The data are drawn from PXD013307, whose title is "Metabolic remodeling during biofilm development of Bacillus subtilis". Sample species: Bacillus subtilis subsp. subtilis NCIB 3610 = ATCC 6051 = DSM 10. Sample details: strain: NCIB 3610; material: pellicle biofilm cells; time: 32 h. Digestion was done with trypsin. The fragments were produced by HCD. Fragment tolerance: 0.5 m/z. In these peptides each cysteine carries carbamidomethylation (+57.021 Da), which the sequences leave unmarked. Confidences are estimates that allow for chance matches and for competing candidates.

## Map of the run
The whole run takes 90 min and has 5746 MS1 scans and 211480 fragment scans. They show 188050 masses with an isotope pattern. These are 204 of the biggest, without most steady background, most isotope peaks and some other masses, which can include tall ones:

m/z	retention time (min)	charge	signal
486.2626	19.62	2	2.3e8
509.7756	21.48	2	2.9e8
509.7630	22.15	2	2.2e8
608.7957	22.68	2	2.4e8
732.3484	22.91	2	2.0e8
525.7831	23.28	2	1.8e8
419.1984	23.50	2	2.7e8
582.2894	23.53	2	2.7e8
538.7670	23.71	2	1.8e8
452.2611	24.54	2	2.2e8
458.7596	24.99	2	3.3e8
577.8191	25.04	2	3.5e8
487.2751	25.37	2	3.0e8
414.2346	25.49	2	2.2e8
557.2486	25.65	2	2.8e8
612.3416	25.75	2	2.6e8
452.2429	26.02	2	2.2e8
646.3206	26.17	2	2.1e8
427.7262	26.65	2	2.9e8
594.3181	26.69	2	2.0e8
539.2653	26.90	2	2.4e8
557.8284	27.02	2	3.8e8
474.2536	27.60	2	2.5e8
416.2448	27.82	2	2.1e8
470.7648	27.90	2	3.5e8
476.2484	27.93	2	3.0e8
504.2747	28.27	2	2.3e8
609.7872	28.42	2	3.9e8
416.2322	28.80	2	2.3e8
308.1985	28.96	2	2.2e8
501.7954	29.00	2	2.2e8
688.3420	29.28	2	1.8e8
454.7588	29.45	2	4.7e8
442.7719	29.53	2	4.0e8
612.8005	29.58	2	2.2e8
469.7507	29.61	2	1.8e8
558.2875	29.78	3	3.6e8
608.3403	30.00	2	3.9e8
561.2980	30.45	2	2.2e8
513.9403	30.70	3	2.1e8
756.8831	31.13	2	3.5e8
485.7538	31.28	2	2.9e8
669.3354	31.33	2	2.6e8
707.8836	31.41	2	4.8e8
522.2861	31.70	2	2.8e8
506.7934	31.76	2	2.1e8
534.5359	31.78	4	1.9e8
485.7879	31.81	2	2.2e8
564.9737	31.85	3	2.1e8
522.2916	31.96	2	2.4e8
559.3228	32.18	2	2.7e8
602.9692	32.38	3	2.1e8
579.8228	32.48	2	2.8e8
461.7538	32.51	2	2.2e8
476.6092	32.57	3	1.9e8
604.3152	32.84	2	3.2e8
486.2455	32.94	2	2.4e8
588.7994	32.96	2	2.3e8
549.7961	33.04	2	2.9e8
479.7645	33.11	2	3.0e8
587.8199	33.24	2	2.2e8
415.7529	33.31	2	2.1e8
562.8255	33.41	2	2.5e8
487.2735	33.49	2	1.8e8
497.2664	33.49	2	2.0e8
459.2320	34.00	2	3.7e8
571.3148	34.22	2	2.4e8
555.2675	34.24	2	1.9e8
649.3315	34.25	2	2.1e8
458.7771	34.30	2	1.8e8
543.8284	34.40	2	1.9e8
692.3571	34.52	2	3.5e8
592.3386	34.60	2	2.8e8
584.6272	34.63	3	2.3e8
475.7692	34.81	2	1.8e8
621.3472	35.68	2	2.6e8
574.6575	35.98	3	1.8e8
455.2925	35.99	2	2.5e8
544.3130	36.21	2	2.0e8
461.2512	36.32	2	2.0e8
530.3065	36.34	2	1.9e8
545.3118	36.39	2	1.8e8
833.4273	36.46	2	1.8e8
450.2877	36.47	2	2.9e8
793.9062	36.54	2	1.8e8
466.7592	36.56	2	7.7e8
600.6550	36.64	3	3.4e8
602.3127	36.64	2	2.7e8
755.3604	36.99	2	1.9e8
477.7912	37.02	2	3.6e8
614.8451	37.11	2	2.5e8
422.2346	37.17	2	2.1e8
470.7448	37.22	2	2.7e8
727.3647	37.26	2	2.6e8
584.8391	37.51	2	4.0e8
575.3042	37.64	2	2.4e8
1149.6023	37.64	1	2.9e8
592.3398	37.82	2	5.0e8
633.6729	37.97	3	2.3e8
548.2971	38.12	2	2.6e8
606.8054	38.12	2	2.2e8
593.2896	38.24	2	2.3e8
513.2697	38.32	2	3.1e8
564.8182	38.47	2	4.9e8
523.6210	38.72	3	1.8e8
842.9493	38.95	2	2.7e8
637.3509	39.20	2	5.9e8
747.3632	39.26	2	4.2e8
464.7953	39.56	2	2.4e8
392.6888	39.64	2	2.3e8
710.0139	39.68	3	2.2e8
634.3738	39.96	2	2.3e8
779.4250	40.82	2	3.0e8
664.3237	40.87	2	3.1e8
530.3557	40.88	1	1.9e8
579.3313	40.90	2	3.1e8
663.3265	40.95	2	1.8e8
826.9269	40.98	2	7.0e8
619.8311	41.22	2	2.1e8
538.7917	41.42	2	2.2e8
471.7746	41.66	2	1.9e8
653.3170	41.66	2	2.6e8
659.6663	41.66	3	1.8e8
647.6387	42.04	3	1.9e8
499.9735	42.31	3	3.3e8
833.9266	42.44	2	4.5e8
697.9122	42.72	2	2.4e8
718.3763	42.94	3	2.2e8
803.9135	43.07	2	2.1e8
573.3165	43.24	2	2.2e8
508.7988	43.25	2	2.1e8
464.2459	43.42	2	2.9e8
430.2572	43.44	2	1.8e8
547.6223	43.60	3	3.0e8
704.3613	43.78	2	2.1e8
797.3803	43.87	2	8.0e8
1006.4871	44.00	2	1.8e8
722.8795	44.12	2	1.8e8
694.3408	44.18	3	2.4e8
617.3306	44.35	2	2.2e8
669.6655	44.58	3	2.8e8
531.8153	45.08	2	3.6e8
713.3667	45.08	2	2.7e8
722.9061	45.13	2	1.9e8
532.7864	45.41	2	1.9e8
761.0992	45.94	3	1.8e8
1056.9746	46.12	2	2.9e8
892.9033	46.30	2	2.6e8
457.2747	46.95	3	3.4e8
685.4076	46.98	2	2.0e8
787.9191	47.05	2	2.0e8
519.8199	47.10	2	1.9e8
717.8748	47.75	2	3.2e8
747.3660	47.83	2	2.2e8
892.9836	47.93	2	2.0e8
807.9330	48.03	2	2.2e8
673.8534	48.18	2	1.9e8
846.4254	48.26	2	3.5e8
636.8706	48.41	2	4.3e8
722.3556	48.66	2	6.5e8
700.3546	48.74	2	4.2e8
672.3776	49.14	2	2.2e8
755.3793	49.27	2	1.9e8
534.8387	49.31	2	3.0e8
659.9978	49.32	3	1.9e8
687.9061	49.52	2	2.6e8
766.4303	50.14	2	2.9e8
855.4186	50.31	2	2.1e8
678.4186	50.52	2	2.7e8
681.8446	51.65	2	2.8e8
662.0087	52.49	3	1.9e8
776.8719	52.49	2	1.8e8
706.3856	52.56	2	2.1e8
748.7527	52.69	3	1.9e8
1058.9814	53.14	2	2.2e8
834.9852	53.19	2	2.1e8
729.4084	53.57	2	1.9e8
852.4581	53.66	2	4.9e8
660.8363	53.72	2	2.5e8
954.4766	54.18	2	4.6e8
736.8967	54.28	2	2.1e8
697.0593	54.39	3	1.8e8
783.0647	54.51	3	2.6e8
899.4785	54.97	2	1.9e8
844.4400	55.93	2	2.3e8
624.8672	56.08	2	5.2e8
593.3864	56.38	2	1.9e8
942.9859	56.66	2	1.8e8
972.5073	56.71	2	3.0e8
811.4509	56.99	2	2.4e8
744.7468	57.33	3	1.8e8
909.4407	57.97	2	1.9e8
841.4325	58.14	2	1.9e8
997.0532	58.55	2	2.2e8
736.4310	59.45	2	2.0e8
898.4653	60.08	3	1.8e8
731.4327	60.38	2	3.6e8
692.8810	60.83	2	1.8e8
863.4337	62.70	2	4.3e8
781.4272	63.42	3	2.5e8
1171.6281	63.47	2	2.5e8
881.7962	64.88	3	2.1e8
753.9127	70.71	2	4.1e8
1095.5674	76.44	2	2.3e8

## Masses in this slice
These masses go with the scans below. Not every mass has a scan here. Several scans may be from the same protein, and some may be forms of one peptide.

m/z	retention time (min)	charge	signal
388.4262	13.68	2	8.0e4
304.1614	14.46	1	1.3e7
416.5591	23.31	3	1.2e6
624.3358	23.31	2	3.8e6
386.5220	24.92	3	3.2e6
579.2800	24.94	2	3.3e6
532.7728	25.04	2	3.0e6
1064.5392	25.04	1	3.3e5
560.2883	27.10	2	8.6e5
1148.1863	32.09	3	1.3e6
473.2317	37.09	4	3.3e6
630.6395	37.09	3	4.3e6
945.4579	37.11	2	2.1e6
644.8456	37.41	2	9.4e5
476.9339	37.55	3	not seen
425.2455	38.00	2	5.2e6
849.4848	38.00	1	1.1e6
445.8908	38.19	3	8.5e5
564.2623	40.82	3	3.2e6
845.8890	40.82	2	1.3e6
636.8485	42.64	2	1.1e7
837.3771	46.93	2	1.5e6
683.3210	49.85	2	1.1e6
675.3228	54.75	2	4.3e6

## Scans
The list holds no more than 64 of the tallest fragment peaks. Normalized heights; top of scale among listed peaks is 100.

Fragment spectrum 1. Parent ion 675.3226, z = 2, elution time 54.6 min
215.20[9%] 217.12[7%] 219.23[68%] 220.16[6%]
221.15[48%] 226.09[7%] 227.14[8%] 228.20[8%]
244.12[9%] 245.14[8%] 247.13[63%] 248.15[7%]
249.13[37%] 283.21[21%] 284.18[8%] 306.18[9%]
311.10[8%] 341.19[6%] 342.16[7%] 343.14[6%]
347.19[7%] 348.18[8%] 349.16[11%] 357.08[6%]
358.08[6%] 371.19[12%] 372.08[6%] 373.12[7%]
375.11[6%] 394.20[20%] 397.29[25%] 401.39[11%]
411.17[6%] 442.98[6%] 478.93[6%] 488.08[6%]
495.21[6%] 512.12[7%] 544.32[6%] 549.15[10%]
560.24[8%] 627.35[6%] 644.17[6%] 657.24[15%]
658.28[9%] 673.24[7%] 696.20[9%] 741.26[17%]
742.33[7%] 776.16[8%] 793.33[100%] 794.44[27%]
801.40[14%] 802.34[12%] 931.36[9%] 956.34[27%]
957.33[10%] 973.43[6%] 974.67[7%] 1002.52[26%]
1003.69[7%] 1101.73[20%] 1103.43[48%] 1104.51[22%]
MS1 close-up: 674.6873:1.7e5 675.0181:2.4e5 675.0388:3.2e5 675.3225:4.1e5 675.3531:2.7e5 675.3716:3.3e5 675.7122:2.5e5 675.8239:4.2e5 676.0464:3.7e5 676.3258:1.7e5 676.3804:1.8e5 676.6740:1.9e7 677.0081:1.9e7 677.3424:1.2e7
Putative peptide: FVFYPFNEMR
P(correct): 99%
Close rivals: n/a
From: Signal peptidase I S (sipS, P28628)
Ion assignments:
215.20[9%][none] 217.12[7%][none] 219.23[68%][a_2] 220.16[6%][none]
221.15[48%][none] 226.09[7%][none] 227.14[8%][none] 228.20[8%][none]
244.12[9%][none] 245.14[8%][none] 247.13[63%][b_2] 248.15[7%][none]
249.13[37%][none] 283.21[21%][none] 284.18[8%][none] 306.18[9%][y_2]
311.10[8%][none] 341.19[6%][none] 342.16[7%][none] 343.14[6%][none]
347.19[7%][none] 348.18[8%][none] 349.16[11%][y_5^2] 357.08[6%][none]
358.08[6%][none] 371.19[12%][none] 372.08[6%][none] 373.12[7%][none]
375.11[6%][none] 394.20[20%][b_3] 397.29[25%][y_6^2] 401.39[11%][none]
411.17[6%][none] 442.98[6%][none] 478.93[6%][y_7^2] 488.08[6%][none]
495.21[6%][none] 512.12[7%][none] 544.32[6%][none] 549.15[10%][y_4]
560.24[8%][none] 627.35[6%][none] 644.17[6%][none] 657.24[15%][none]
658.28[9%][none] 673.24[7%][none] 696.20[9%][y_5] 741.26[17%][none]
742.33[7%][none] 776.16[8%][none] 793.33[100%][y_6] 794.44[27%][y_6 13C]
801.40[14%][b_6] 802.34[12%][none] 931.36[9%][none] 956.34[27%][y_7]
957.33[10%][y_7 13C] 973.43[6%][none] 974.67[7%][none] 1002.52[26%][none]
1003.69[7%][none] 1101.73[20%][none] 1103.43[48%][y_8] 1104.51[22%][y_8 13C]

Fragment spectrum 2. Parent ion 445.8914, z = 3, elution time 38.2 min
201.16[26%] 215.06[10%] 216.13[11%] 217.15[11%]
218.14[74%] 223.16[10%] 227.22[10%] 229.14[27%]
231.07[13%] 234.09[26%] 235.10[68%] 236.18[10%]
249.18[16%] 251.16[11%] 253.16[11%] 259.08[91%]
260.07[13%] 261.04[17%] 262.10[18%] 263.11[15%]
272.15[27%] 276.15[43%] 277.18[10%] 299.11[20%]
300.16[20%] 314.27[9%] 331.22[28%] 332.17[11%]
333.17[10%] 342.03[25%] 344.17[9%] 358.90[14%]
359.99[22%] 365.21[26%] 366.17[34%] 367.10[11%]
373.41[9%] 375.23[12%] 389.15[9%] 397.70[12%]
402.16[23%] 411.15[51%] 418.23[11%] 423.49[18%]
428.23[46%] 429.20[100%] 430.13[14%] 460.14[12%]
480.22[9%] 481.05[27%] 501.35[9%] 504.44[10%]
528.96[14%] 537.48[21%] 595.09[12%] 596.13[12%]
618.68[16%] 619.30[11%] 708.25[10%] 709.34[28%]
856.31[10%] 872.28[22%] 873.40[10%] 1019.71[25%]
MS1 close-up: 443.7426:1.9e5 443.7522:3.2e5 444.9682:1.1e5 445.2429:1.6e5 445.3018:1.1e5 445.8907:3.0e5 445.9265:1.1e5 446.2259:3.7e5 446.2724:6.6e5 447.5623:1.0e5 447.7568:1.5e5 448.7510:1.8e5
Putative peptide: VYLDHIDDFKA
P(correct): 99%
Close rivals: n/a
From: Uncharacterized symporter YnaJ (ynaJ, P94488)
Ion assignments:
201.16[26%][y_2-NH3] 215.06[10%][none] 216.13[11%][none] 217.15[11%][none]
218.14[74%][y_2] 223.16[10%][none] 227.22[10%][none] 229.14[27%][none]
231.07[13%][none] 234.09[26%][none] 235.10[68%][a_2] 236.18[10%][none]
249.18[16%][none] 251.16[11%][none] 253.16[11%][none] 259.08[91%][none]
260.07[13%][none] 261.04[17%][none] 262.10[18%][none] 263.11[15%][none]
272.15[27%][none] 276.15[43%][none] 277.18[10%][none] 299.11[20%][none]
300.16[20%][none] 314.27[9%][none] 331.22[28%][none] 332.17[11%][none]
333.17[10%][none] 342.03[25%][none] 344.17[9%][none] 358.90[14%][none]
359.99[22%][none] 365.21[26%][y_3] 366.17[34%][none] 367.10[11%][none]
373.41[9%][none] 375.23[12%][none] 389.15[9%][none] 397.70[12%][none]
402.16[23%][none] 411.15[51%][none] 418.23[11%][none] 423.49[18%][y_7^2]
428.23[46%][none] 429.20[100%][b_7^2] 430.13[14%][none] 460.14[12%][none]
480.22[9%][y_4] 481.05[27%][y_8^2] 501.35[9%][none] 504.44[10%][none]
528.96[14%][none] 537.48[21%][y_9^2] 595.09[12%][y_5] 596.13[12%][none]
618.68[16%][none] 619.30[11%][none] 708.25[10%][y_6] 709.34[28%][none]
856.31[10%][b_7] 872.28[22%][none] 873.40[10%][none] 1019.71[25%][none]

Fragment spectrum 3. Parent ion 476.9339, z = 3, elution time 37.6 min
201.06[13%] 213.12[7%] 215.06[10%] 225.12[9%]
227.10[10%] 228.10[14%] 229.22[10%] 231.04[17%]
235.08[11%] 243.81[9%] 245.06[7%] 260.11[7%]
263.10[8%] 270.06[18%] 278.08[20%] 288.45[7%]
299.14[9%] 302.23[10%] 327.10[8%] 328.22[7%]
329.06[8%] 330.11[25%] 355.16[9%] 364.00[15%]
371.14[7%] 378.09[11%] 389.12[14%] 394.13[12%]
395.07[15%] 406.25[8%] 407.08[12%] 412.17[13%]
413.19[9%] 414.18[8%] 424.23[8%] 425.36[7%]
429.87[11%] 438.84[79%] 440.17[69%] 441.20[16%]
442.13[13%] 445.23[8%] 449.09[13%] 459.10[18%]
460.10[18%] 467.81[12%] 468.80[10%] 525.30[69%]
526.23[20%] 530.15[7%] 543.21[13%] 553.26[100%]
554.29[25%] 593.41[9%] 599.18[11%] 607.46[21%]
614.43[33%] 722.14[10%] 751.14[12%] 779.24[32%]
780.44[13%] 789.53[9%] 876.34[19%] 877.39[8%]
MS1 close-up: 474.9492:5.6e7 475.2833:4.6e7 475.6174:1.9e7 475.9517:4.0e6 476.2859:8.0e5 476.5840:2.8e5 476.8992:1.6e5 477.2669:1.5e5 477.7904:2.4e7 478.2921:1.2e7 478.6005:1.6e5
Putative peptide: RIIGLPGDTVEMK
P(correct): 99%
Close rivals: n/a
From: Signal peptidase I S (sipS, P28628)
Ion assignments:
201.06[13%][none] 213.12[7%][none] 215.06[10%][none] 225.12[9%][none]
227.10[10%][none] 228.10[14%][none] 229.22[10%][none] 231.04[17%][none]
235.08[11%][none] 243.81[9%][none] 245.06[7%][none] 260.11[7%][y_2-H2O]
263.10[8%][none] 270.06[18%][b_2] 278.08[20%][y_2] 288.45[7%][none]
299.14[9%][none] 302.23[10%][none] 327.10[8%][none] 328.22[7%][none]
329.06[8%][none] 330.11[25%][none] 355.16[9%][a_3] 364.00[15%][none]
371.14[7%][none] 378.09[11%][none] 389.12[14%][y_3-H2O] 394.13[12%][none]
395.07[15%][none] 406.25[8%][none] 407.08[12%][y_3] 412.17[13%][a_4 or b_8^2]
413.19[9%][none] 414.18[8%][none] 424.23[8%][none] 425.36[7%][none]
429.87[11%][none] 438.84[79%][y_8^2] 440.17[69%][b_4] 441.20[16%][b_4 13C]
442.13[13%][none] 445.23[8%][none] 449.09[13%][none] 459.10[18%][none]
460.10[18%][none] 467.81[12%][none] 468.80[10%][none] 525.30[69%][a_5]
526.23[20%][none] 530.15[7%][none] 543.21[13%][none] 553.26[100%][b_5]
554.29[25%][b_5 13C] 593.41[9%][none] 599.18[11%][none] 607.46[21%][none]
614.43[33%][none] 722.14[10%][y_6] 751.14[12%][none] 779.24[32%][y_7]
780.44[13%][none] 789.53[9%][none] 876.34[19%][y_8] 877.39[8%][y_8 13C]

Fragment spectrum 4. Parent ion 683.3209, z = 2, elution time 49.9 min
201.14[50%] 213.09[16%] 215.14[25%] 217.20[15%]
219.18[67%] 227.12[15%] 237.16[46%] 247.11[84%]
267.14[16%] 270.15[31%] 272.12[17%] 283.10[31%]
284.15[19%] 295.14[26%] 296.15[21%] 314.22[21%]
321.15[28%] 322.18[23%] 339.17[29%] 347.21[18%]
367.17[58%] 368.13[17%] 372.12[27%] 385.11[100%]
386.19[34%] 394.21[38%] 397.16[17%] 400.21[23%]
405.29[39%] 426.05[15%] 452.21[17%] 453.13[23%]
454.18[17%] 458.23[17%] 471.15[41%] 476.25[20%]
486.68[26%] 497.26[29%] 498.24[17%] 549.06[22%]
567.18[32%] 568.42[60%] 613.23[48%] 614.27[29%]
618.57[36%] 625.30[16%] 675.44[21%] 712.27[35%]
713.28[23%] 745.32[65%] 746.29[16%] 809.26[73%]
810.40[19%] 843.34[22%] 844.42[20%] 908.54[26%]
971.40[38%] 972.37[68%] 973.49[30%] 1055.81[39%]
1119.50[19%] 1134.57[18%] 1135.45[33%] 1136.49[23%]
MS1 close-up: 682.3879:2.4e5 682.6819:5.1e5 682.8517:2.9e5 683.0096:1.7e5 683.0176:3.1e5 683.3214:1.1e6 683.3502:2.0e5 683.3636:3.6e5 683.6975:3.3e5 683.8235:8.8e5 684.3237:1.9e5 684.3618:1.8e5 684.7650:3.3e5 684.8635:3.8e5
Compared with scan 1, this peptide measures about 16.00 Da heavier. The peaks in common include scan 1's b_2 and b_3. Shifted by that mass, divided by the ion's charge: that scan's y_5 to 712.27, y_6 to 809.26, y_6^2 to 405.29, y_7 to 972.37, y_7^2 to 486.68.
Putative peptide: FVFYPFNEM(+15.99)R
P(correct): 98%
Close rivals: n/a
From: Signal peptidase I S (sipS, P28628)
Ion assignments:
201.14[50%][none] 213.09[16%][none] 215.14[25%][none] 217.20[15%][none]
219.18[67%][a_2] 227.12[15%][none] 237.16[46%][none] 247.11[84%][b_2]
267.14[16%][none] 270.15[31%][none] 272.12[17%][none] 283.10[31%][none]
284.15[19%][none] 295.14[26%][none] 296.15[21%][none] 314.22[21%][none]
321.15[28%][none] 322.18[23%][none] 339.17[29%][none] 347.21[18%][none]
367.17[58%][none] 368.13[17%][none] 372.12[27%][none] 385.11[100%][none]
386.19[34%][none] 394.21[38%][b_3] 397.16[17%][none] 400.21[23%][none]
405.29[39%][y_6^2] 426.05[15%][none] 452.21[17%][none] 453.13[23%][none]
454.18[17%][none] 458.23[17%][none] 471.15[41%][none] 476.25[20%][none]
486.68[26%][y_7^2] 497.26[29%][none] 498.24[17%][none] 549.06[22%][none]
567.18[32%][none] 568.42[60%][none] 613.23[48%][none] 614.27[29%][none]
618.57[36%][none] 625.30[16%][none] 675.44[21%][none] 712.27[35%][y_5]
713.28[23%][none] 745.32[65%][none] 746.29[16%][none] 809.26[73%][y_6]
810.40[19%][y_6 13C] 843.34[22%][none] 844.42[20%][none] 908.54[26%][none]
971.40[38%][none] 972.37[68%][y_7] 973.49[30%][y_7 13C] 1055.81[39%][none]
1119.50[19%][y_8] 1134.57[18%][none] 1135.45[33%][none] 1136.49[23%][none]

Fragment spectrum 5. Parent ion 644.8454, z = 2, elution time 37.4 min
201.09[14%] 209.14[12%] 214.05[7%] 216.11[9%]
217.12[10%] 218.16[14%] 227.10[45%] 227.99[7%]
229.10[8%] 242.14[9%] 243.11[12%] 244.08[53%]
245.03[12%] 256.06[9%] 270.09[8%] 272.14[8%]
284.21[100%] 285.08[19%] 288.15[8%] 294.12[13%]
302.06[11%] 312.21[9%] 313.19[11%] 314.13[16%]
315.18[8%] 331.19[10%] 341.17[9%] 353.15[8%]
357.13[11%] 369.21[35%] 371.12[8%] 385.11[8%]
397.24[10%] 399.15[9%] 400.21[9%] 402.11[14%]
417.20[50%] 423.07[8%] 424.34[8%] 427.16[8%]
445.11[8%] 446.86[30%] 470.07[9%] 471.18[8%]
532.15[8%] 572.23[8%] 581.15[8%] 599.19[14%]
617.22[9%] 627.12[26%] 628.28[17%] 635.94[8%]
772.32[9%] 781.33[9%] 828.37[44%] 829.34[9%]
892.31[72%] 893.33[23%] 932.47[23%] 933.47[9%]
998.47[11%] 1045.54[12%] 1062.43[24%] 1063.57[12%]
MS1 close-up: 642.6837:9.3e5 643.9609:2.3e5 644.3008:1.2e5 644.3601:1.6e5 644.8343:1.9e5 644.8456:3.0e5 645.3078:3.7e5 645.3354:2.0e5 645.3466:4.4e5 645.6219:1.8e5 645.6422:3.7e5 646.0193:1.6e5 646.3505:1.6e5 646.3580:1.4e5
Putative peptide: IIGLPGDTVEM(+15.99)K
P(correct): 99%
Close rivals: n/a
From: Signal peptidase I S (sipS, P28628)
Ion assignments:
201.09[14%][none] 209.14[12%][b_2-H2O] 214.05[7%][none] 216.11[9%][none]
217.12[10%][none] 218.16[14%][none] 227.10[45%][b_2] 227.99[7%][none]
229.10[8%][none] 242.14[9%][none] 243.11[12%][none] 244.08[53%][none]
245.03[12%][none] 256.06[9%][a_3] 270.09[8%][none] 272.14[8%][none]
284.21[100%][b_3] 285.08[19%][none] 288.15[8%][none] 294.12[13%][y_2]
302.06[11%][none] 312.21[9%][none] 313.19[11%][none] 314.13[16%][none]
315.18[8%][none] 331.19[10%][none] 341.17[9%][none] 353.15[8%][none]
357.13[11%][none] 369.21[35%][a_4] 371.12[8%][none] 385.11[8%][none]
397.24[10%][b_4] 399.15[9%][none] 400.21[9%][none] 402.11[14%][none]
417.20[50%][none] 423.07[8%][y_3] 424.34[8%][none] 427.16[8%][none]
445.11[8%][none] 446.86[30%][y_8^2] 470.07[9%][none] 471.18[8%][none]
532.15[8%][none] 572.23[8%][none] 581.15[8%][none] 599.19[14%][none]
617.22[9%][none] 627.12[26%][none] 628.28[17%][none] 635.94[8%][precursor-H2O^2]
772.32[9%][none] 781.33[9%][none] 828.37[44%][none] 829.34[9%][none]
892.31[72%][y_8] 893.33[23%][y_8 13C] 932.47[23%][none] 933.47[9%][none]
998.47[11%][none] 1045.54[12%][none] 1062.43[24%][y_10] 1063.57[12%][y_10 13C]

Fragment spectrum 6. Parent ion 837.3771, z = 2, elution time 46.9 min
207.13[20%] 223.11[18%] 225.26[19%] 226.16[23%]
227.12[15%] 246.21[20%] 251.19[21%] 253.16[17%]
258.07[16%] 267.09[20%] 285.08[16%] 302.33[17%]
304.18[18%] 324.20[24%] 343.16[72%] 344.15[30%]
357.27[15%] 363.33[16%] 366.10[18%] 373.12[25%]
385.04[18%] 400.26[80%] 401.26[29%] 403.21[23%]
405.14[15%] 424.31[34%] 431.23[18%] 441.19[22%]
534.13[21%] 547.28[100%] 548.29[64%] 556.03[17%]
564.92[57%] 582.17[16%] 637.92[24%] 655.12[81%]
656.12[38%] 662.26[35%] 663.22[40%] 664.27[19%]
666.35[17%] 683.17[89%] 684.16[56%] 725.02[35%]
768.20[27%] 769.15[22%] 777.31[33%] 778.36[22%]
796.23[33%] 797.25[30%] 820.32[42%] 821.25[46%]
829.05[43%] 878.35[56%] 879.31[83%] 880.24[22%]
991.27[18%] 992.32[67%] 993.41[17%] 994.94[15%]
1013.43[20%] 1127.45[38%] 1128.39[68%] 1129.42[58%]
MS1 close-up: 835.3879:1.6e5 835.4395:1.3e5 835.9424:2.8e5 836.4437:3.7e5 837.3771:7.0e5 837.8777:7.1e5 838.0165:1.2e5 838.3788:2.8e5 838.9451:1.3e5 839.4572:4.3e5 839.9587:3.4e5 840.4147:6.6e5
Putative peptide: (-17.03)-QDGFDHLTDDFGPVK
P(correct): 99%
Close rivals: n/a
From: Signal peptidase I S (sipS, P28628)
Ion assignments:
207.13[20%][none] 223.11[18%][none] 225.26[19%][none] 226.16[23%][none]
227.12[15%][none] 246.21[20%][y_2] 251.19[21%][none] 253.16[17%][none]
258.07[16%][none] 267.09[20%][b_3-NH3] 285.08[16%][none] 302.33[17%][none]
304.18[18%][none] 324.20[24%][none] 343.16[72%][y_3] 344.15[30%][none]
357.27[15%][none] 363.33[16%][none] 366.10[18%][none] 373.12[25%][none]
385.04[18%][none] 400.26[80%][y_4] 401.26[29%][y_4 13C] 403.21[23%][none]
405.14[15%][none] 424.31[34%][none] 431.23[18%][b_4] 441.19[22%][none]
534.13[21%][none] 547.28[100%][y_5] 548.29[64%][none] 556.03[17%][none]
564.92[57%][y_10^2] 582.17[16%][none] 637.92[24%][none] 655.12[81%][none]
656.12[38%][none] 662.26[35%][y_6] 663.22[40%][none] 664.27[19%][none]
666.35[17%][b_12^2] 683.17[89%][b_6] 684.16[56%][none] 725.02[35%][none]
768.20[27%][none] 769.15[22%][none] 777.31[33%][y_7] 778.36[22%][none]
796.23[33%][b_7] 797.25[30%][none] 820.32[42%][none] 821.25[46%][none]
829.05[43%][none] 878.35[56%][y_8] 879.31[83%][b_8-H2O] 880.24[22%][none]
991.27[18%][none] 992.32[67%][none] 993.41[17%][none] 994.94[15%][none]
1013.43[20%][none] 1127.45[38%][b_10] 1128.39[68%][y_10] 1129.42[58%][y_10 13C]

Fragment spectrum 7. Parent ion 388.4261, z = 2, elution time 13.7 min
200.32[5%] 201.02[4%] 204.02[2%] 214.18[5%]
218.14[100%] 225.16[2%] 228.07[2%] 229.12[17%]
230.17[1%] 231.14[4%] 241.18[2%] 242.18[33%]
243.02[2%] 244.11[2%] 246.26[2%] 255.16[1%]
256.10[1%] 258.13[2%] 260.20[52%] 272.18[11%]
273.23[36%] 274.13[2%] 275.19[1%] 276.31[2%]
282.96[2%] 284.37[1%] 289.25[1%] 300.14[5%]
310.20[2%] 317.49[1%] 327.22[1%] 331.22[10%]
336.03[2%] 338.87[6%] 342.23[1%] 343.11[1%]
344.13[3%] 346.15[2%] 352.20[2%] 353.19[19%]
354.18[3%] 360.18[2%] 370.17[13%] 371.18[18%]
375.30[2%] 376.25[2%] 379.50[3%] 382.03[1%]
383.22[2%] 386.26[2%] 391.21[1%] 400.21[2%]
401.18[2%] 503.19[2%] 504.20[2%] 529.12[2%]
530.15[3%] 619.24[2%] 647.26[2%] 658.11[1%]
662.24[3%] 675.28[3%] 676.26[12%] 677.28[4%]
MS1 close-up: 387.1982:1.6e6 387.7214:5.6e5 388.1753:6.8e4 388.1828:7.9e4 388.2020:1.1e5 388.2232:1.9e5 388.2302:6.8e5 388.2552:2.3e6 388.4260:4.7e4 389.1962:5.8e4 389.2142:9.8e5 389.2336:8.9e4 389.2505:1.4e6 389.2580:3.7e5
Putative peptide: no reliable match

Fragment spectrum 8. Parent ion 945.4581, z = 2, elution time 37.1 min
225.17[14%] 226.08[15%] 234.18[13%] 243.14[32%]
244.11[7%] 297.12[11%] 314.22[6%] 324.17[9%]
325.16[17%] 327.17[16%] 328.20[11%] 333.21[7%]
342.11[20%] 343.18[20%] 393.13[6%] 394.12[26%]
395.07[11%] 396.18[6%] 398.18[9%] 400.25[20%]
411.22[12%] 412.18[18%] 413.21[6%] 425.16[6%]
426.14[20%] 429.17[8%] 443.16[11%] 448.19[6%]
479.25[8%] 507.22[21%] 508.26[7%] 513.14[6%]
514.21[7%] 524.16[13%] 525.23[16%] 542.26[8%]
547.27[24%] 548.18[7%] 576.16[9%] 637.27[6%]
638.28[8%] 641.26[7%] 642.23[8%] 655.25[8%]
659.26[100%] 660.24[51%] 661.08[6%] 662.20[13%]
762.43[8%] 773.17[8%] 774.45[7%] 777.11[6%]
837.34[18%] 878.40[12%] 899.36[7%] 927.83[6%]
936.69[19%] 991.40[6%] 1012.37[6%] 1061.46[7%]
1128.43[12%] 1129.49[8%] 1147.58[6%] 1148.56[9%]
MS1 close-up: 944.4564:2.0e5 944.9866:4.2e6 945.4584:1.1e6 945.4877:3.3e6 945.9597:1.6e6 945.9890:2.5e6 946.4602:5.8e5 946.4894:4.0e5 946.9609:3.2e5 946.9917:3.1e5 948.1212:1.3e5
Relative to scan 6, this peptide measures about 216.16 Da heavier. Recurring here: scan 6's y_3, y_4, y_5, y_6, y_8 and y_10. Moved by the same mass: scan 6's b_6 to 899.36 (b_8 here), b_7 to 1012.37 (b_9 here).
Putative peptide: AKQDGFDHLTDDFGPVK
P(correct): 99%
Close rivals: n/a
From: Signal peptidase I S (sipS, P28628)
Ion assignments:
225.17[14%][none] 226.08[15%][none] 234.18[13%][none] 243.14[32%][none]
244.11[7%][none] 297.12[11%][none] 314.22[6%][none] 324.17[9%][none]
325.16[17%][y_3-H2O] 327.17[16%][none] 328.20[11%][none] 333.21[7%][none]
342.11[20%][none] 343.18[20%][y_3] 393.13[6%][none] 394.12[26%][none]
395.07[11%][none] 396.18[6%][none] 398.18[9%][none] 400.25[20%][y_4]
411.22[12%][none] 412.18[18%][none] 413.21[6%][none] 425.16[6%][b_4-H2O]
426.14[20%][b_4-NH3] 429.17[8%][none] 443.16[11%][b_4] 448.19[6%][none]
479.25[8%][none] 507.22[21%][none] 508.26[7%][none] 513.14[6%][none]
514.21[7%][none] 524.16[13%][none] 525.23[16%][none] 542.26[8%][none]
547.27[24%][y_5] 548.18[7%][y_5 13C] 576.16[9%][none] 637.27[6%][none]
638.28[8%][none] 641.26[7%][none] 642.23[8%][none] 655.25[8%][none]
659.26[100%][none] 660.24[51%][none] 661.08[6%][none] 662.20[13%][y_6]
762.43[8%][b_7] 773.17[8%][none] 774.45[7%][none] 777.11[6%][none]
837.34[18%][none] 878.40[12%][y_8] 899.36[7%][b_8] 927.83[6%][none]
936.69[19%][precursor-H2O^2] 991.40[6%][y_9] 1012.37[6%][b_9] 1061.46[7%][none]
1128.43[12%][y_10] 1129.49[8%][y_10 13C] 1147.58[6%][none] 1148.56[9%][none]

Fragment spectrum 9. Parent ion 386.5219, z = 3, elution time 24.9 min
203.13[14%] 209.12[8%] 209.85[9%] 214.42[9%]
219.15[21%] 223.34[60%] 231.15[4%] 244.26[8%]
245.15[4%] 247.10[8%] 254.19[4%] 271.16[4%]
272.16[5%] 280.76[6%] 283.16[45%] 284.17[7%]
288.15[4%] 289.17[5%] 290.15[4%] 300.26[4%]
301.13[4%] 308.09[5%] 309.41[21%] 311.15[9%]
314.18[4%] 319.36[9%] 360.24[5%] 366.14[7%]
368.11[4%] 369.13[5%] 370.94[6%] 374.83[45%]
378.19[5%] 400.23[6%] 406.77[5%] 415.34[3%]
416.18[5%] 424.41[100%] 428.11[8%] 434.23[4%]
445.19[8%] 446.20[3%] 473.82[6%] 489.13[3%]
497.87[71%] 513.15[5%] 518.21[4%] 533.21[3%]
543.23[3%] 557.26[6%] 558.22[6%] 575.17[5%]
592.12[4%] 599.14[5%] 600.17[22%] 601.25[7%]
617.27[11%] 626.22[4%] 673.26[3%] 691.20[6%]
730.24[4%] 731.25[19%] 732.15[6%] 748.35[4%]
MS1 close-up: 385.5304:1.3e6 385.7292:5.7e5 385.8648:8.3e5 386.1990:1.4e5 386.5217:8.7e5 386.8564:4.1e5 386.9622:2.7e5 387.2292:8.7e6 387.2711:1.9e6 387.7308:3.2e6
Putative peptide: YFVMGDNRR
P(correct): 99%
Close rivals: n/a
From: Signal peptidase I S (sipS, P28628)
Ion assignments:
203.13[14%][none] 209.12[8%][none] 209.85[9%][none] 214.42[9%][none]
219.15[21%][none] 223.34[60%][y_3^2] 231.15[4%][none] 244.26[8%][none]
245.15[4%][none] 247.10[8%][none] 254.19[4%][none] 271.16[4%][none]
272.16[5%][none] 280.76[6%][none] 283.16[45%][a_2] 284.17[7%][none]
288.15[4%][none] 289.17[5%][none] 290.15[4%][none] 300.26[4%][none]
301.13[4%][none] 308.09[5%][none] 309.41[21%][y_5^2] 311.15[9%][b_2]
314.18[4%][none] 319.36[9%][none] 360.24[5%][none] 366.14[7%][none]
368.11[4%][none] 369.13[5%][none] 370.94[6%][none] 374.83[45%][y_6^2]
378.19[5%][none] 400.23[6%][none] 406.77[5%][none] 415.34[3%][none]
416.18[5%][none] 424.41[100%][y_7^2] 428.11[8%][none] 434.23[4%][none]
445.19[8%][y_3] 446.20[3%][y_3 13C] 473.82[6%][none] 489.13[3%][none]
497.87[71%][y_8^2] 513.15[5%][none] 518.21[4%][none] 533.21[3%][none]
543.23[3%][none] 557.26[6%][none] 558.22[6%][none] 575.17[5%][none]
592.12[4%][none] 599.14[5%][none] 600.17[22%][y_5-NH3] 601.25[7%][y_5-NH3 13C]
617.27[11%][y_5] 626.22[4%][none] 673.26[3%][none] 691.20[6%][none]
730.24[4%][none] 731.25[19%][y_6-NH3] 732.15[6%][y_6-NH3 13C] 748.35[4%][y_6]

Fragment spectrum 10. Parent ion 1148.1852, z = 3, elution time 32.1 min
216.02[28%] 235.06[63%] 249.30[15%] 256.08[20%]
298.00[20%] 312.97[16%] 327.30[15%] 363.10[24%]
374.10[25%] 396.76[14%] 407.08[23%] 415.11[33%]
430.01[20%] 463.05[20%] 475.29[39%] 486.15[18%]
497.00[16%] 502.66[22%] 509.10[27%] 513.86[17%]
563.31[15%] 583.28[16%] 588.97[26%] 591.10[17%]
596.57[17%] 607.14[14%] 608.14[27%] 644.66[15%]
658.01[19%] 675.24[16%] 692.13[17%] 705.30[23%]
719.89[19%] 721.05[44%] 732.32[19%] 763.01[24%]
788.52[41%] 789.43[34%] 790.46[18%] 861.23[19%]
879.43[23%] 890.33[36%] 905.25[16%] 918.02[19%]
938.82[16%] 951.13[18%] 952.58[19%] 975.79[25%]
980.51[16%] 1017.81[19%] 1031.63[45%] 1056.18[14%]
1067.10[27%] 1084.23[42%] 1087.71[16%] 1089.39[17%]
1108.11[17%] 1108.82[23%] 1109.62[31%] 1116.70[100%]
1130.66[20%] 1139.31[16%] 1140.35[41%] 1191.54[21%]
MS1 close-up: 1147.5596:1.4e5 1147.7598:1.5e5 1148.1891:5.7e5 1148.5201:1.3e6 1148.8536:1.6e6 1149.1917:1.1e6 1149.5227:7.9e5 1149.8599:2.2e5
Putative peptide: unidentified

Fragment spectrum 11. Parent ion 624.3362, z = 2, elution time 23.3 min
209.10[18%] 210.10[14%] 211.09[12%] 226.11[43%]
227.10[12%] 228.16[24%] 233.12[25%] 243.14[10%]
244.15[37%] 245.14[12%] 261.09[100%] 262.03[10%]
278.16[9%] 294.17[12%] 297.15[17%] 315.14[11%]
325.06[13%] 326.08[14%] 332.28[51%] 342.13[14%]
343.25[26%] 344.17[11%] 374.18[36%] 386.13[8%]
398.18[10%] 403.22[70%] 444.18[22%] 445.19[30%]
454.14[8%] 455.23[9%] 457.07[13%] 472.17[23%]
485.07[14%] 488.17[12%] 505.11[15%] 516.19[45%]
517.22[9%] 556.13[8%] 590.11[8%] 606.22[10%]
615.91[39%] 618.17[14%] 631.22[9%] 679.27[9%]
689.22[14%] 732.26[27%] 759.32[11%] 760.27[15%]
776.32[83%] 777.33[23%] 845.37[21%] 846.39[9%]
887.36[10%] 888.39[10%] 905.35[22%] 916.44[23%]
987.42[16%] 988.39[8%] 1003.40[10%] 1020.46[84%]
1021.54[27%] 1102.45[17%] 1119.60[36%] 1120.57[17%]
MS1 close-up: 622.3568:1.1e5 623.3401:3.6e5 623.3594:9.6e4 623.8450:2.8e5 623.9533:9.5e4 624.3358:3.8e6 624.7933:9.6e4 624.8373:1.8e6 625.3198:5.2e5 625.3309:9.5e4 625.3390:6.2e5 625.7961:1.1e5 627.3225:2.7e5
Putative peptide: KVDEPYLAANK
P(correct): 99%
Close rivals: n/a
From: Signal peptidase I S (sipS, P28628)
Ion assignments:
209.10[18%][none] 210.10[14%][none] 211.09[12%][none] 226.11[43%][none]
227.10[12%][none] 228.16[24%][b_2] 233.12[25%][none] 243.14[10%][y_2-H2O]
244.15[37%][none] 245.14[12%][none] 261.09[100%][y_2] 262.03[10%][none]
278.16[9%][none] 294.17[12%][none] 297.15[17%][none] 315.14[11%][a_3 or y_3-NH3]
325.06[13%][b_3-H2O] 326.08[14%][b_3-NH3] 332.28[51%][y_3] 342.13[14%][none]
343.25[26%][b_3] 344.17[11%][none] 374.18[36%][none] 386.13[8%][y_4-NH3]
398.18[10%][none] 403.22[70%][y_4] 444.18[22%][a_4] 445.19[30%][none]
454.14[8%][b_4-H2O] 455.23[9%][b_4-NH3] 457.07[13%][none] 472.17[23%][b_4]
485.07[14%][none] 488.17[12%][none] 505.11[15%][none] 516.19[45%][y_5]
517.22[9%][y_5 13C] 556.13[8%][none] 590.11[8%][none] 606.22[10%][none]
615.91[39%][none] 618.17[14%][none] 631.22[9%][none] 679.27[9%][y_6]
689.22[14%][none] 732.26[27%][b_6] 759.32[11%][y_7-NH3] 760.27[15%][none]
776.32[83%][y_7] 777.33[23%][y_7 13C] 845.37[21%][b_7] 846.39[9%][b_7 13C]
887.36[10%][none] 888.39[10%][none] 905.35[22%][y_8] 916.44[23%][b_8]
987.42[16%][b_9] 988.39[8%][b_9 13C] 1003.40[10%][y_9-NH3] 1020.46[84%][y_9]
1021.54[27%][y_9 13C] 1102.45[17%][y_10-NH3] 1119.60[36%][y_10] 1120.57[17%][y_10 13C]

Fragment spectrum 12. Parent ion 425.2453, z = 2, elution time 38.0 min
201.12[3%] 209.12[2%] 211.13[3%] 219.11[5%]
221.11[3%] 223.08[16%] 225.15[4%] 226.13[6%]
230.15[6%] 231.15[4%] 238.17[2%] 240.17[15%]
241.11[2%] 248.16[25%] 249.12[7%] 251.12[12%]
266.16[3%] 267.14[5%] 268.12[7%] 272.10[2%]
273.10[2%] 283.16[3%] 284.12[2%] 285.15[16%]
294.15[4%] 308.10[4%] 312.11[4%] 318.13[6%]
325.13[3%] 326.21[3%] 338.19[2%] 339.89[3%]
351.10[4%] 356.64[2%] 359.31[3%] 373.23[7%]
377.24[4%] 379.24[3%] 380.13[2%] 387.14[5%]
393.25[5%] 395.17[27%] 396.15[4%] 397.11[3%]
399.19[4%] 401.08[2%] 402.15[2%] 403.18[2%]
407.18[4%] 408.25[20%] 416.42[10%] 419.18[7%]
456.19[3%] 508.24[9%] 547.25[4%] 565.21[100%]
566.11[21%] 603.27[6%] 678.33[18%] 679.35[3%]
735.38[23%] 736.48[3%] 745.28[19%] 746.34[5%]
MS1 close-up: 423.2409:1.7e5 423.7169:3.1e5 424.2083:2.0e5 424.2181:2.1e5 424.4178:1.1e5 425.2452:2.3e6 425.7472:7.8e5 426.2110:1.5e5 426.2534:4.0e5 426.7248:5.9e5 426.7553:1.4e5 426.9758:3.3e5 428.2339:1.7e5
Putative peptide: NGLGLFTK
P(correct): 99%
Close rivals: n/a
From: Signal peptidase I S (sipS, P28628)
Ion assignments:
201.12[3%][none] 209.12[2%][none] 211.13[3%][none] 219.11[5%][none]
221.11[3%][none] 223.08[16%][none] 225.15[4%][none] 226.13[6%][none]
230.15[6%][none] 231.15[4%][none] 238.17[2%][none] 240.17[15%][none]
241.11[2%][none] 248.16[25%][y_2] 249.12[7%][none] 251.12[12%][none]
266.16[3%][none] 267.14[5%][b_3-H2O] 268.12[7%][b_3-NH3] 272.10[2%][none]
273.10[2%][none] 283.16[3%][none] 284.12[2%][none] 285.15[16%][b_3]
294.15[4%][none] 308.10[4%][none] 312.11[4%][none] 318.13[6%][none]
325.13[3%][b_4-NH3] 326.21[3%][none] 338.19[2%][none] 339.89[3%][none]
351.10[4%][none] 356.64[2%][none] 359.31[3%][none] 373.23[7%][none]
377.24[4%][none] 379.24[3%][none] 380.13[2%][none] 387.14[5%][none]
393.25[5%][none] 395.17[27%][y_3] 396.15[4%][y_3 13C] 397.11[3%][none]
399.19[4%][none] 401.08[2%][none] 402.15[2%][none] 403.18[2%][none]
407.18[4%][none] 408.25[20%][none] 416.42[10%][precursor-H2O^2] 419.18[7%][none]
456.19[3%][none] 508.24[9%][y_4] 547.25[4%][y_5-H2O] 565.21[100%][y_5]
566.11[21%][y_5 13C] 603.27[6%][none] 678.33[18%][y_6] 679.35[3%][y_6 13C]
735.38[23%][y_7] 736.48[3%][y_7 13C] 745.28[19%][none] 746.34[5%][none]

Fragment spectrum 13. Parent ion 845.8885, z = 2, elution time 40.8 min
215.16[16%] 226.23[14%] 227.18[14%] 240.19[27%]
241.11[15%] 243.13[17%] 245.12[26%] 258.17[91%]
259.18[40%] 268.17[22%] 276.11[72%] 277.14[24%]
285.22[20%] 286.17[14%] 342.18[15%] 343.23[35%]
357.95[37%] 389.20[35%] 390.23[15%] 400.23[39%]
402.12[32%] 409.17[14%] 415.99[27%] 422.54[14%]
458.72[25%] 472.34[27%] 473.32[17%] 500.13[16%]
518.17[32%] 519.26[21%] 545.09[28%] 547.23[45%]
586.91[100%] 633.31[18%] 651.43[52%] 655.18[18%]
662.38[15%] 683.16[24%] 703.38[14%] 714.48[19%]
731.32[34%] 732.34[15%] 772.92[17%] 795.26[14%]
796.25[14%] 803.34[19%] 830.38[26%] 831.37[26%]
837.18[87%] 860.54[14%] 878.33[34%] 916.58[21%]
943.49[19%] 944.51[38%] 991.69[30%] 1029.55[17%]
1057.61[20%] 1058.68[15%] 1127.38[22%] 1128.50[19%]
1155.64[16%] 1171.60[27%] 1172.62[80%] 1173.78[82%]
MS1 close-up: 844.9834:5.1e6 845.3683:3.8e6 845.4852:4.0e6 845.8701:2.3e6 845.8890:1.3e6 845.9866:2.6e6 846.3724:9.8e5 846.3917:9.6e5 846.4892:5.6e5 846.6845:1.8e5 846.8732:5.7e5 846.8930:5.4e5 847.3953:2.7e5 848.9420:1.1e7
Relative to scan 6, this peptide measures about 17.02 Da heavier. Shared peaks include scan 6's y_3, y_4, y_5, y_6 and y_8.
Putative peptide: QDGFDHLTDDFGPVK
P(correct): 99%
Close rivals: n/a
From: Signal peptidase I S (sipS, P28628)
Ion assignments:
215.16[16%][none] 226.23[14%][none] 227.18[14%][b_2-NH3] 240.19[27%][none]
241.11[15%][none] 243.13[17%][none] 245.12[26%][none] 258.17[91%][none]
259.18[40%][none] 268.17[22%][none] 276.11[72%][none] 277.14[24%][none]
285.22[20%][none] 286.17[14%][none] 342.18[15%][none] 343.23[35%][y_3]
357.95[37%][none] 389.20[35%][y_7^2] 390.23[15%][none] 400.23[39%][y_4]
402.12[32%][none] 409.17[14%][none] 415.99[27%][none] 422.54[14%][none]
458.72[25%][none] 472.34[27%][none] 473.32[17%][none] 500.13[16%][none]
518.17[32%][none] 519.26[21%][none] 545.09[28%][b_5-H2O] 547.23[45%][y_5]
586.91[100%][none] 633.31[18%][none] 651.43[52%][none] 655.18[18%][none]
662.38[15%][y_6] 683.16[24%][b_6-NH3] 703.38[14%][none] 714.48[19%][none]
731.32[34%][none] 732.34[15%][none] 772.92[17%][b_14^2 or y_14-H2O^2] 795.26[14%][b_7-H2O]
796.25[14%][b_7-NH3] 803.34[19%][none] 830.38[26%][none] 831.37[26%][none]
837.18[87%][precursor-H2O^2] 860.54[14%][none] 878.33[34%][y_8] 916.58[21%][none]
943.49[19%][none] 944.51[38%][none] 991.69[30%][y_9] 1029.55[17%][b_9]
1057.61[20%][none] 1058.68[15%][none] 1127.38[22%][b_10-NH3] 1128.50[19%][none]
1155.64[16%][none] 1171.60[27%][none] 1172.62[80%][none] 1173.78[82%][none]

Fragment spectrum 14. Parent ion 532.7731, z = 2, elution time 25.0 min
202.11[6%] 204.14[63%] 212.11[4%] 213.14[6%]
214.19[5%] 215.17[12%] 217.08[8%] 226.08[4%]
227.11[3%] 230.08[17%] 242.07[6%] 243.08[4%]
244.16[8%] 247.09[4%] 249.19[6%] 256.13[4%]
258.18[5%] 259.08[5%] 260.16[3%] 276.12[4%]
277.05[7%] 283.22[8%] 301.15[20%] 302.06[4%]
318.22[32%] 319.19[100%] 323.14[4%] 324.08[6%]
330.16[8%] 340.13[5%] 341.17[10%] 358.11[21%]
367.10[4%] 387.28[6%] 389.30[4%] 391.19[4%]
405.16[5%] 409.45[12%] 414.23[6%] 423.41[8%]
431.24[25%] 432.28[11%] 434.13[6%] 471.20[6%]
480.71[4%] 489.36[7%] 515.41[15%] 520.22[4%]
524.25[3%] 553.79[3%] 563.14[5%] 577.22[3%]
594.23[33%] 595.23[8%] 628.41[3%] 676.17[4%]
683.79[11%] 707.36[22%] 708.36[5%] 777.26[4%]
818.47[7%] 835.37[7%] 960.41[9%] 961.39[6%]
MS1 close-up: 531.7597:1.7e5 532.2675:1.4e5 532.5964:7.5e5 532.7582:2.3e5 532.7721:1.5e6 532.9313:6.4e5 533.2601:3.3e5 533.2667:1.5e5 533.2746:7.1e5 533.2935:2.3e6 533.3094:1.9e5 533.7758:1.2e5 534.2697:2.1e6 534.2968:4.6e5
Putative peptide: NDQLYINGK
P(correct): 99%
Close rivals: n/a
From: Signal peptidase I S (sipS, P28628)
Ion assignments:
202.11[6%][a_2] 204.14[63%][y_2] 212.11[4%][b_2-H2O] 213.14[6%][b_2-NH3]
214.19[5%][none] 215.17[12%][none] 217.08[8%][none] 226.08[4%][none]
227.11[3%][none] 230.08[17%][b_2] 242.07[6%][none] 243.08[4%][none]
244.16[8%][none] 247.09[4%][none] 249.19[6%][none] 256.13[4%][none]
258.18[5%][none] 259.08[5%][none] 260.16[3%][none] 276.12[4%][none]
277.05[7%][none] 283.22[8%][none] 301.15[20%][y_3-NH3] 302.06[4%][none]
318.22[32%][y_3] 319.19[100%][none] 323.14[4%][none] 324.08[6%][none]
330.16[8%][a_3] 340.13[5%][b_3-H2O] 341.17[10%][b_3-NH3] 358.11[21%][b_3]
367.10[4%][none] 387.28[6%][none] 389.30[4%][none] 391.19[4%][none]
405.16[5%][none] 409.45[12%][none] 414.23[6%][y_4-NH3] 423.41[8%][none]
431.24[25%][y_4] 432.28[11%][none] 434.13[6%][none] 471.20[6%][b_4]
480.71[4%][none] 489.36[7%][none] 515.41[15%][none] 520.22[4%][none]
524.25[3%][none] 553.79[3%][none] 563.14[5%][none] 577.22[3%][none]
594.23[33%][y_5] 595.23[8%][y_5 13C] 628.41[3%][none] 676.17[4%][none]
683.79[11%][none] 707.36[22%][y_6] 708.36[5%][y_6 13C] 777.26[4%][none]
818.47[7%][y_7-NH3] 835.37[7%][y_7] 960.41[9%][none] 961.39[6%][none]

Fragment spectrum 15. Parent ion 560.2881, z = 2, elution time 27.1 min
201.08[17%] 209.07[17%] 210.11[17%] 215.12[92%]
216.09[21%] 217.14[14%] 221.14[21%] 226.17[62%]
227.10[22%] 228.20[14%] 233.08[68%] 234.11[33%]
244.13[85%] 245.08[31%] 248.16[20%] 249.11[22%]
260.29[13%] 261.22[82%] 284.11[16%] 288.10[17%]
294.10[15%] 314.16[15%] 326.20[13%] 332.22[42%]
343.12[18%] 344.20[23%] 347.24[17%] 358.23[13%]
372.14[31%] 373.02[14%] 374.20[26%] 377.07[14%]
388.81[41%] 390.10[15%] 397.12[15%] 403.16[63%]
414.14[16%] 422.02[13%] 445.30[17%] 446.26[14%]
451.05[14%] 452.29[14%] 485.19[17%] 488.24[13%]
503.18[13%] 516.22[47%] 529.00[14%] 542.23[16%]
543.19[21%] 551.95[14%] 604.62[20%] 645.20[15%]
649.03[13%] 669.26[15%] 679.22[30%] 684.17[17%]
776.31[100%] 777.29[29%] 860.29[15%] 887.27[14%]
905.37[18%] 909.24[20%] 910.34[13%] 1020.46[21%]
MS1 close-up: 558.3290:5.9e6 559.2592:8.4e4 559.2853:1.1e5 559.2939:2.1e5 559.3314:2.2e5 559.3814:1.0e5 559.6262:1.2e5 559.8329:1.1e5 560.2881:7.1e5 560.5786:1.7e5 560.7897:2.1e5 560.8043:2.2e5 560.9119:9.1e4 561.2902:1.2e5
Against scan 11, this peptide measures about 128.10 Da lighter. Recurring here: scan 11's y_2, y_3, y_4, y_5, y_6, y_7, y_8 and y_9. Shifted by that mass: scan 11's b_3 to 215.12 (b_2 here), b_4 to 344.20 (b_3 here).
Putative peptide: VDEPYLAANK
P(correct): 99%
Close rivals: n/a
From: Signal peptidase I S (sipS, P28628)
Ion assignments:
201.08[17%][none] 209.07[17%][none] 210.11[17%][none] 215.12[92%][b_2]
216.09[21%][none] 217.14[14%][none] 221.14[21%][none] 226.17[62%][none]
227.10[22%][none] 228.20[14%][none] 233.08[68%][none] 234.11[33%][none]
244.13[85%][none] 245.08[31%][none] 248.16[20%][none] 249.11[22%][none]
260.29[13%][none] 261.22[82%][y_2] 284.11[16%][none] 288.10[17%][none]
294.10[15%][none] 314.16[15%][y_3-H2O] 326.20[13%][b_3-H2O] 332.22[42%][y_3]
343.12[18%][none] 344.20[23%][b_3] 347.24[17%][none] 358.23[13%][none]
372.14[31%][none] 373.02[14%][none] 374.20[26%][none] 377.07[14%][none]
388.81[41%][y_7^2] 390.10[15%][none] 397.12[15%][none] 403.16[63%][y_4]
414.14[16%][none] 422.02[13%][none] 445.30[17%][none] 446.26[14%][none]
451.05[14%][none] 452.29[14%][none] 485.19[17%][none] 488.24[13%][none]
503.18[13%][none] 516.22[47%][y_5] 529.00[14%][none] 542.23[16%][none]
543.19[21%][none] 551.95[14%][none] 604.62[20%][none] 645.20[15%][none]
649.03[13%][none] 669.26[15%][none] 679.22[30%][y_6] 684.17[17%][none]
776.31[100%][y_7] 777.29[29%][y_7 13C] 860.29[15%][none] 887.27[14%][none]
905.37[18%][y_8] 909.24[20%][none] 910.34[13%][none] 1020.46[21%][y_9]

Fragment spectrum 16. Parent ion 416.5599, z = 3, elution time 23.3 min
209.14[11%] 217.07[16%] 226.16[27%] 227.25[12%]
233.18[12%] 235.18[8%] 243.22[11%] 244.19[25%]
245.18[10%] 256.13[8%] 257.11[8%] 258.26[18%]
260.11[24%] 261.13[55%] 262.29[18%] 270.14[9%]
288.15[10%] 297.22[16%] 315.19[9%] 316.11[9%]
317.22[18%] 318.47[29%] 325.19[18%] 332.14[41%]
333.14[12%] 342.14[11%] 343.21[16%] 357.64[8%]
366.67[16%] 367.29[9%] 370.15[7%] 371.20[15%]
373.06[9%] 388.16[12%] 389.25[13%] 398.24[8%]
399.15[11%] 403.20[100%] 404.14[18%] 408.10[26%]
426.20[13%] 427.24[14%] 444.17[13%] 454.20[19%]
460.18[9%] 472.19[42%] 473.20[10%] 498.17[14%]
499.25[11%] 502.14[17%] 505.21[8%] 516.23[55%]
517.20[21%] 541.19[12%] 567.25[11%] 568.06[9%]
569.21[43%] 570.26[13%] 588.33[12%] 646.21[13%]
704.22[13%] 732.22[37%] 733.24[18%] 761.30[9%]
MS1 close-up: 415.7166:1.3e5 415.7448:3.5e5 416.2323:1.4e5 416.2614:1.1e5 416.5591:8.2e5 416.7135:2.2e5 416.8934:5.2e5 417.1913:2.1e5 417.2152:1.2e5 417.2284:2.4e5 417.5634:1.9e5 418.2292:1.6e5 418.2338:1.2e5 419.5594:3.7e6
The same neutral mass as scan 11, at another charge and at about the same time. Shared peaks include scan 11's b_3, b_4, b_6, y_2, y_3, y_4 and y_5.
Putative peptide: KVDEPYLAANK
P(correct): 99%
Close rivals: n/a
From: Signal peptidase I S (sipS, P28628)
Ion assignments:
209.14[11%][none] 217.07[16%][none] 226.16[27%][none] 227.25[12%][none]
233.18[12%][none] 235.18[8%][none] 243.22[11%][none] 244.19[25%][none]
245.18[10%][none] 256.13[8%][none] 257.11[8%][none] 258.26[18%][none]
260.11[24%][none] 261.13[55%][y_2] 262.29[18%][none] 270.14[9%][none]
288.15[10%][none] 297.22[16%][none] 315.19[9%][none] 316.11[9%][none]
317.22[18%][none] 318.47[29%][none] 325.19[18%][b_3-H2O] 332.14[41%][y_3]
333.14[12%][none] 342.14[11%][none] 343.21[16%][b_3] 357.64[8%][none]
366.67[16%][b_6^2] 367.29[9%][none] 370.15[7%][none] 371.20[15%][none]
373.06[9%][none] 388.16[12%][none] 389.25[13%][none] 398.24[8%][none]
399.15[11%][none] 403.20[100%][y_4] 404.14[18%][y_4 13C] 408.10[26%][none]
426.20[13%][none] 427.24[14%][none] 444.17[13%][none] 454.20[19%][b_4-H2O]
460.18[9%][none] 472.19[42%][b_4] 473.20[10%][b_4 13C] 498.17[14%][none]
499.25[11%][none] 502.14[17%][none] 505.21[8%][none] 516.23[55%][y_5]
517.20[21%][y_5 13C] 541.19[12%][none] 567.25[11%][none] 568.06[9%][none]
569.21[43%][b_5] 570.26[13%][b_5 13C] 588.33[12%][none] 646.21[13%][none]
704.22[13%][none] 732.22[37%][b_6] 733.24[18%][b_6 13C] 761.30[9%][none]

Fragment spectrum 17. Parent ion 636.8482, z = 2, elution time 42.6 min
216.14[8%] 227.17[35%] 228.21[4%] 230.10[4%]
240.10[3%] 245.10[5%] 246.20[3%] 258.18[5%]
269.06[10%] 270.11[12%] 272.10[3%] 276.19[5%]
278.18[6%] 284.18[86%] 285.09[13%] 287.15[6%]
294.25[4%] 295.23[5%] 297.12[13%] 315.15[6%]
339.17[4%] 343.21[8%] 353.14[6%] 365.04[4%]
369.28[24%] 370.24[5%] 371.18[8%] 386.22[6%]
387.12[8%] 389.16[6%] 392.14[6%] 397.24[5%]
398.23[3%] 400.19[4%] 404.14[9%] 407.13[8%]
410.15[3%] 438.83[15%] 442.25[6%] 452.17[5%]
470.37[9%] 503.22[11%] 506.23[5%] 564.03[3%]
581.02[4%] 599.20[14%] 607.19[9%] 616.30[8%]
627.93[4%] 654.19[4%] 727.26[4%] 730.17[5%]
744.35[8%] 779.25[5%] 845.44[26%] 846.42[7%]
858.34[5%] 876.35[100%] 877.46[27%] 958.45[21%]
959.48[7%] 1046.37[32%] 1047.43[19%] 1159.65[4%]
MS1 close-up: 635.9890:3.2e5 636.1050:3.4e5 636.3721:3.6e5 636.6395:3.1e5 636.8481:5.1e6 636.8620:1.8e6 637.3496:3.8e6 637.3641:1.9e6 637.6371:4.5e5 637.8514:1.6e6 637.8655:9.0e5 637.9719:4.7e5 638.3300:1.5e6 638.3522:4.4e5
Against scan 5, the neutral mass is about 15.99 Da lighter. Recurring here: scan 5's b_2, b_3 and b_4. Moved by the same mass, divided by the ion's charge: that scan's y_2 to 278.18, y_3 to 407.13, y_8 to 876.35, y_8^2 to 438.83, y_10 to 1046.37.
Putative peptide: IIGLPGDTVEMK
P(correct): 99%
Close rivals: n/a
From: Signal peptidase I S (sipS, P28628)
Ion assignments:
216.14[8%][none] 227.17[35%][b_2] 228.21[4%][none] 230.10[4%][none]
240.10[3%][none] 245.10[5%][none] 246.20[3%][none] 258.18[5%][none]
269.06[10%][none] 270.11[12%][none] 272.10[3%][none] 276.19[5%][none]
278.18[6%][y_2] 284.18[86%][b_3] 285.09[13%][none] 287.15[6%][none]
294.25[4%][none] 295.23[5%][none] 297.12[13%][none] 315.15[6%][none]
339.17[4%][none] 343.21[8%][none] 353.14[6%][none] 365.04[4%][none]
369.28[24%][a_4] 370.24[5%][none] 371.18[8%][none] 386.22[6%][none]
387.12[8%][none] 389.16[6%][y_3-H2O] 392.14[6%][none] 397.24[5%][b_4]
398.23[3%][none] 400.19[4%][none] 404.14[9%][none] 407.13[8%][y_3]
410.15[3%][none] 438.83[15%][y_8^2] 442.25[6%][none] 452.17[5%][none]
470.37[9%][none] 503.22[11%][none] 506.23[5%][y_4] 564.03[3%][none]
581.02[4%][none] 599.20[14%][none] 607.19[9%][y_5] 616.30[8%][none]
627.93[4%][precursor-H2O^2] 654.19[4%][none] 727.26[4%][none] 730.17[5%][none]
744.35[8%][none] 779.25[5%][y_7] 845.44[26%][none] 846.42[7%][none]
858.34[5%][y_8-H2O] 876.35[100%][y_8] 877.46[27%][y_8 13C] 958.45[21%][none]
959.48[7%][none] 1046.37[32%][y_10] 1047.43[19%][y_10 13C] 1159.65[4%][y_11]

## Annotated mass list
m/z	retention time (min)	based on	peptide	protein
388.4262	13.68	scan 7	not assigned	-
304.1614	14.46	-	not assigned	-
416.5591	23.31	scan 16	KVDEPYLAANK	sipS
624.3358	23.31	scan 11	KVDEPYLAANK	sipS
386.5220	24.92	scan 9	YFVMGDNRR	sipS
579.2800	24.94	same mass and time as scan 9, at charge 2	YFVMGDNRR	sipS
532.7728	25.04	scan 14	NDQLYINGK	sipS
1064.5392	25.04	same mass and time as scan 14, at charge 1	NDQLYINGK	sipS
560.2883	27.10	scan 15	VDEPYLAANK	sipS
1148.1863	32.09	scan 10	not assigned	-
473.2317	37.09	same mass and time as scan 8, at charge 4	AKQDGFDHLTDDFGPVK	sipS
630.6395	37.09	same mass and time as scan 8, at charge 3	AKQDGFDHLTDDFGPVK	sipS
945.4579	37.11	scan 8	AKQDGFDHLTDDFGPVK	sipS
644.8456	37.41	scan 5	IIGLPGDTVEM(+15.99)K	sipS
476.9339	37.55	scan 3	RIIGLPGDTVEMK	sipS
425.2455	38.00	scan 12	NGLGLFTK	sipS
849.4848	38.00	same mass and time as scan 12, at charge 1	NGLGLFTK	sipS
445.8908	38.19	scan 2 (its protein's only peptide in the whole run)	VYLDHIDDFKA	ynaJ (rests on one peptide)
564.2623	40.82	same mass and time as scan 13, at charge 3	QDGFDHLTDDFGPVK	sipS
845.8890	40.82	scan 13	QDGFDHLTDDFGPVK	sipS
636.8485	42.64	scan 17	IIGLPGDTVEMK	sipS
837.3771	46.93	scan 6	(-17.03)-QDGFDHLTDDFGPVK	sipS
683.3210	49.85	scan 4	FVFYPFNEM(+15.99)R	sipS
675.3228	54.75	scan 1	FVFYPFNEMR	sipS

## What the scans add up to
- Scans 1, 3, 4, 5, 6, 8, 9, 11, 12, 13, 14, 15, 16 and 17: 10 peptides of Signal peptidase I S (sipS, P28628). These scans cover residues 84-116, 119-135, 141-149, 156-163 and 172-181 of its 184 residues.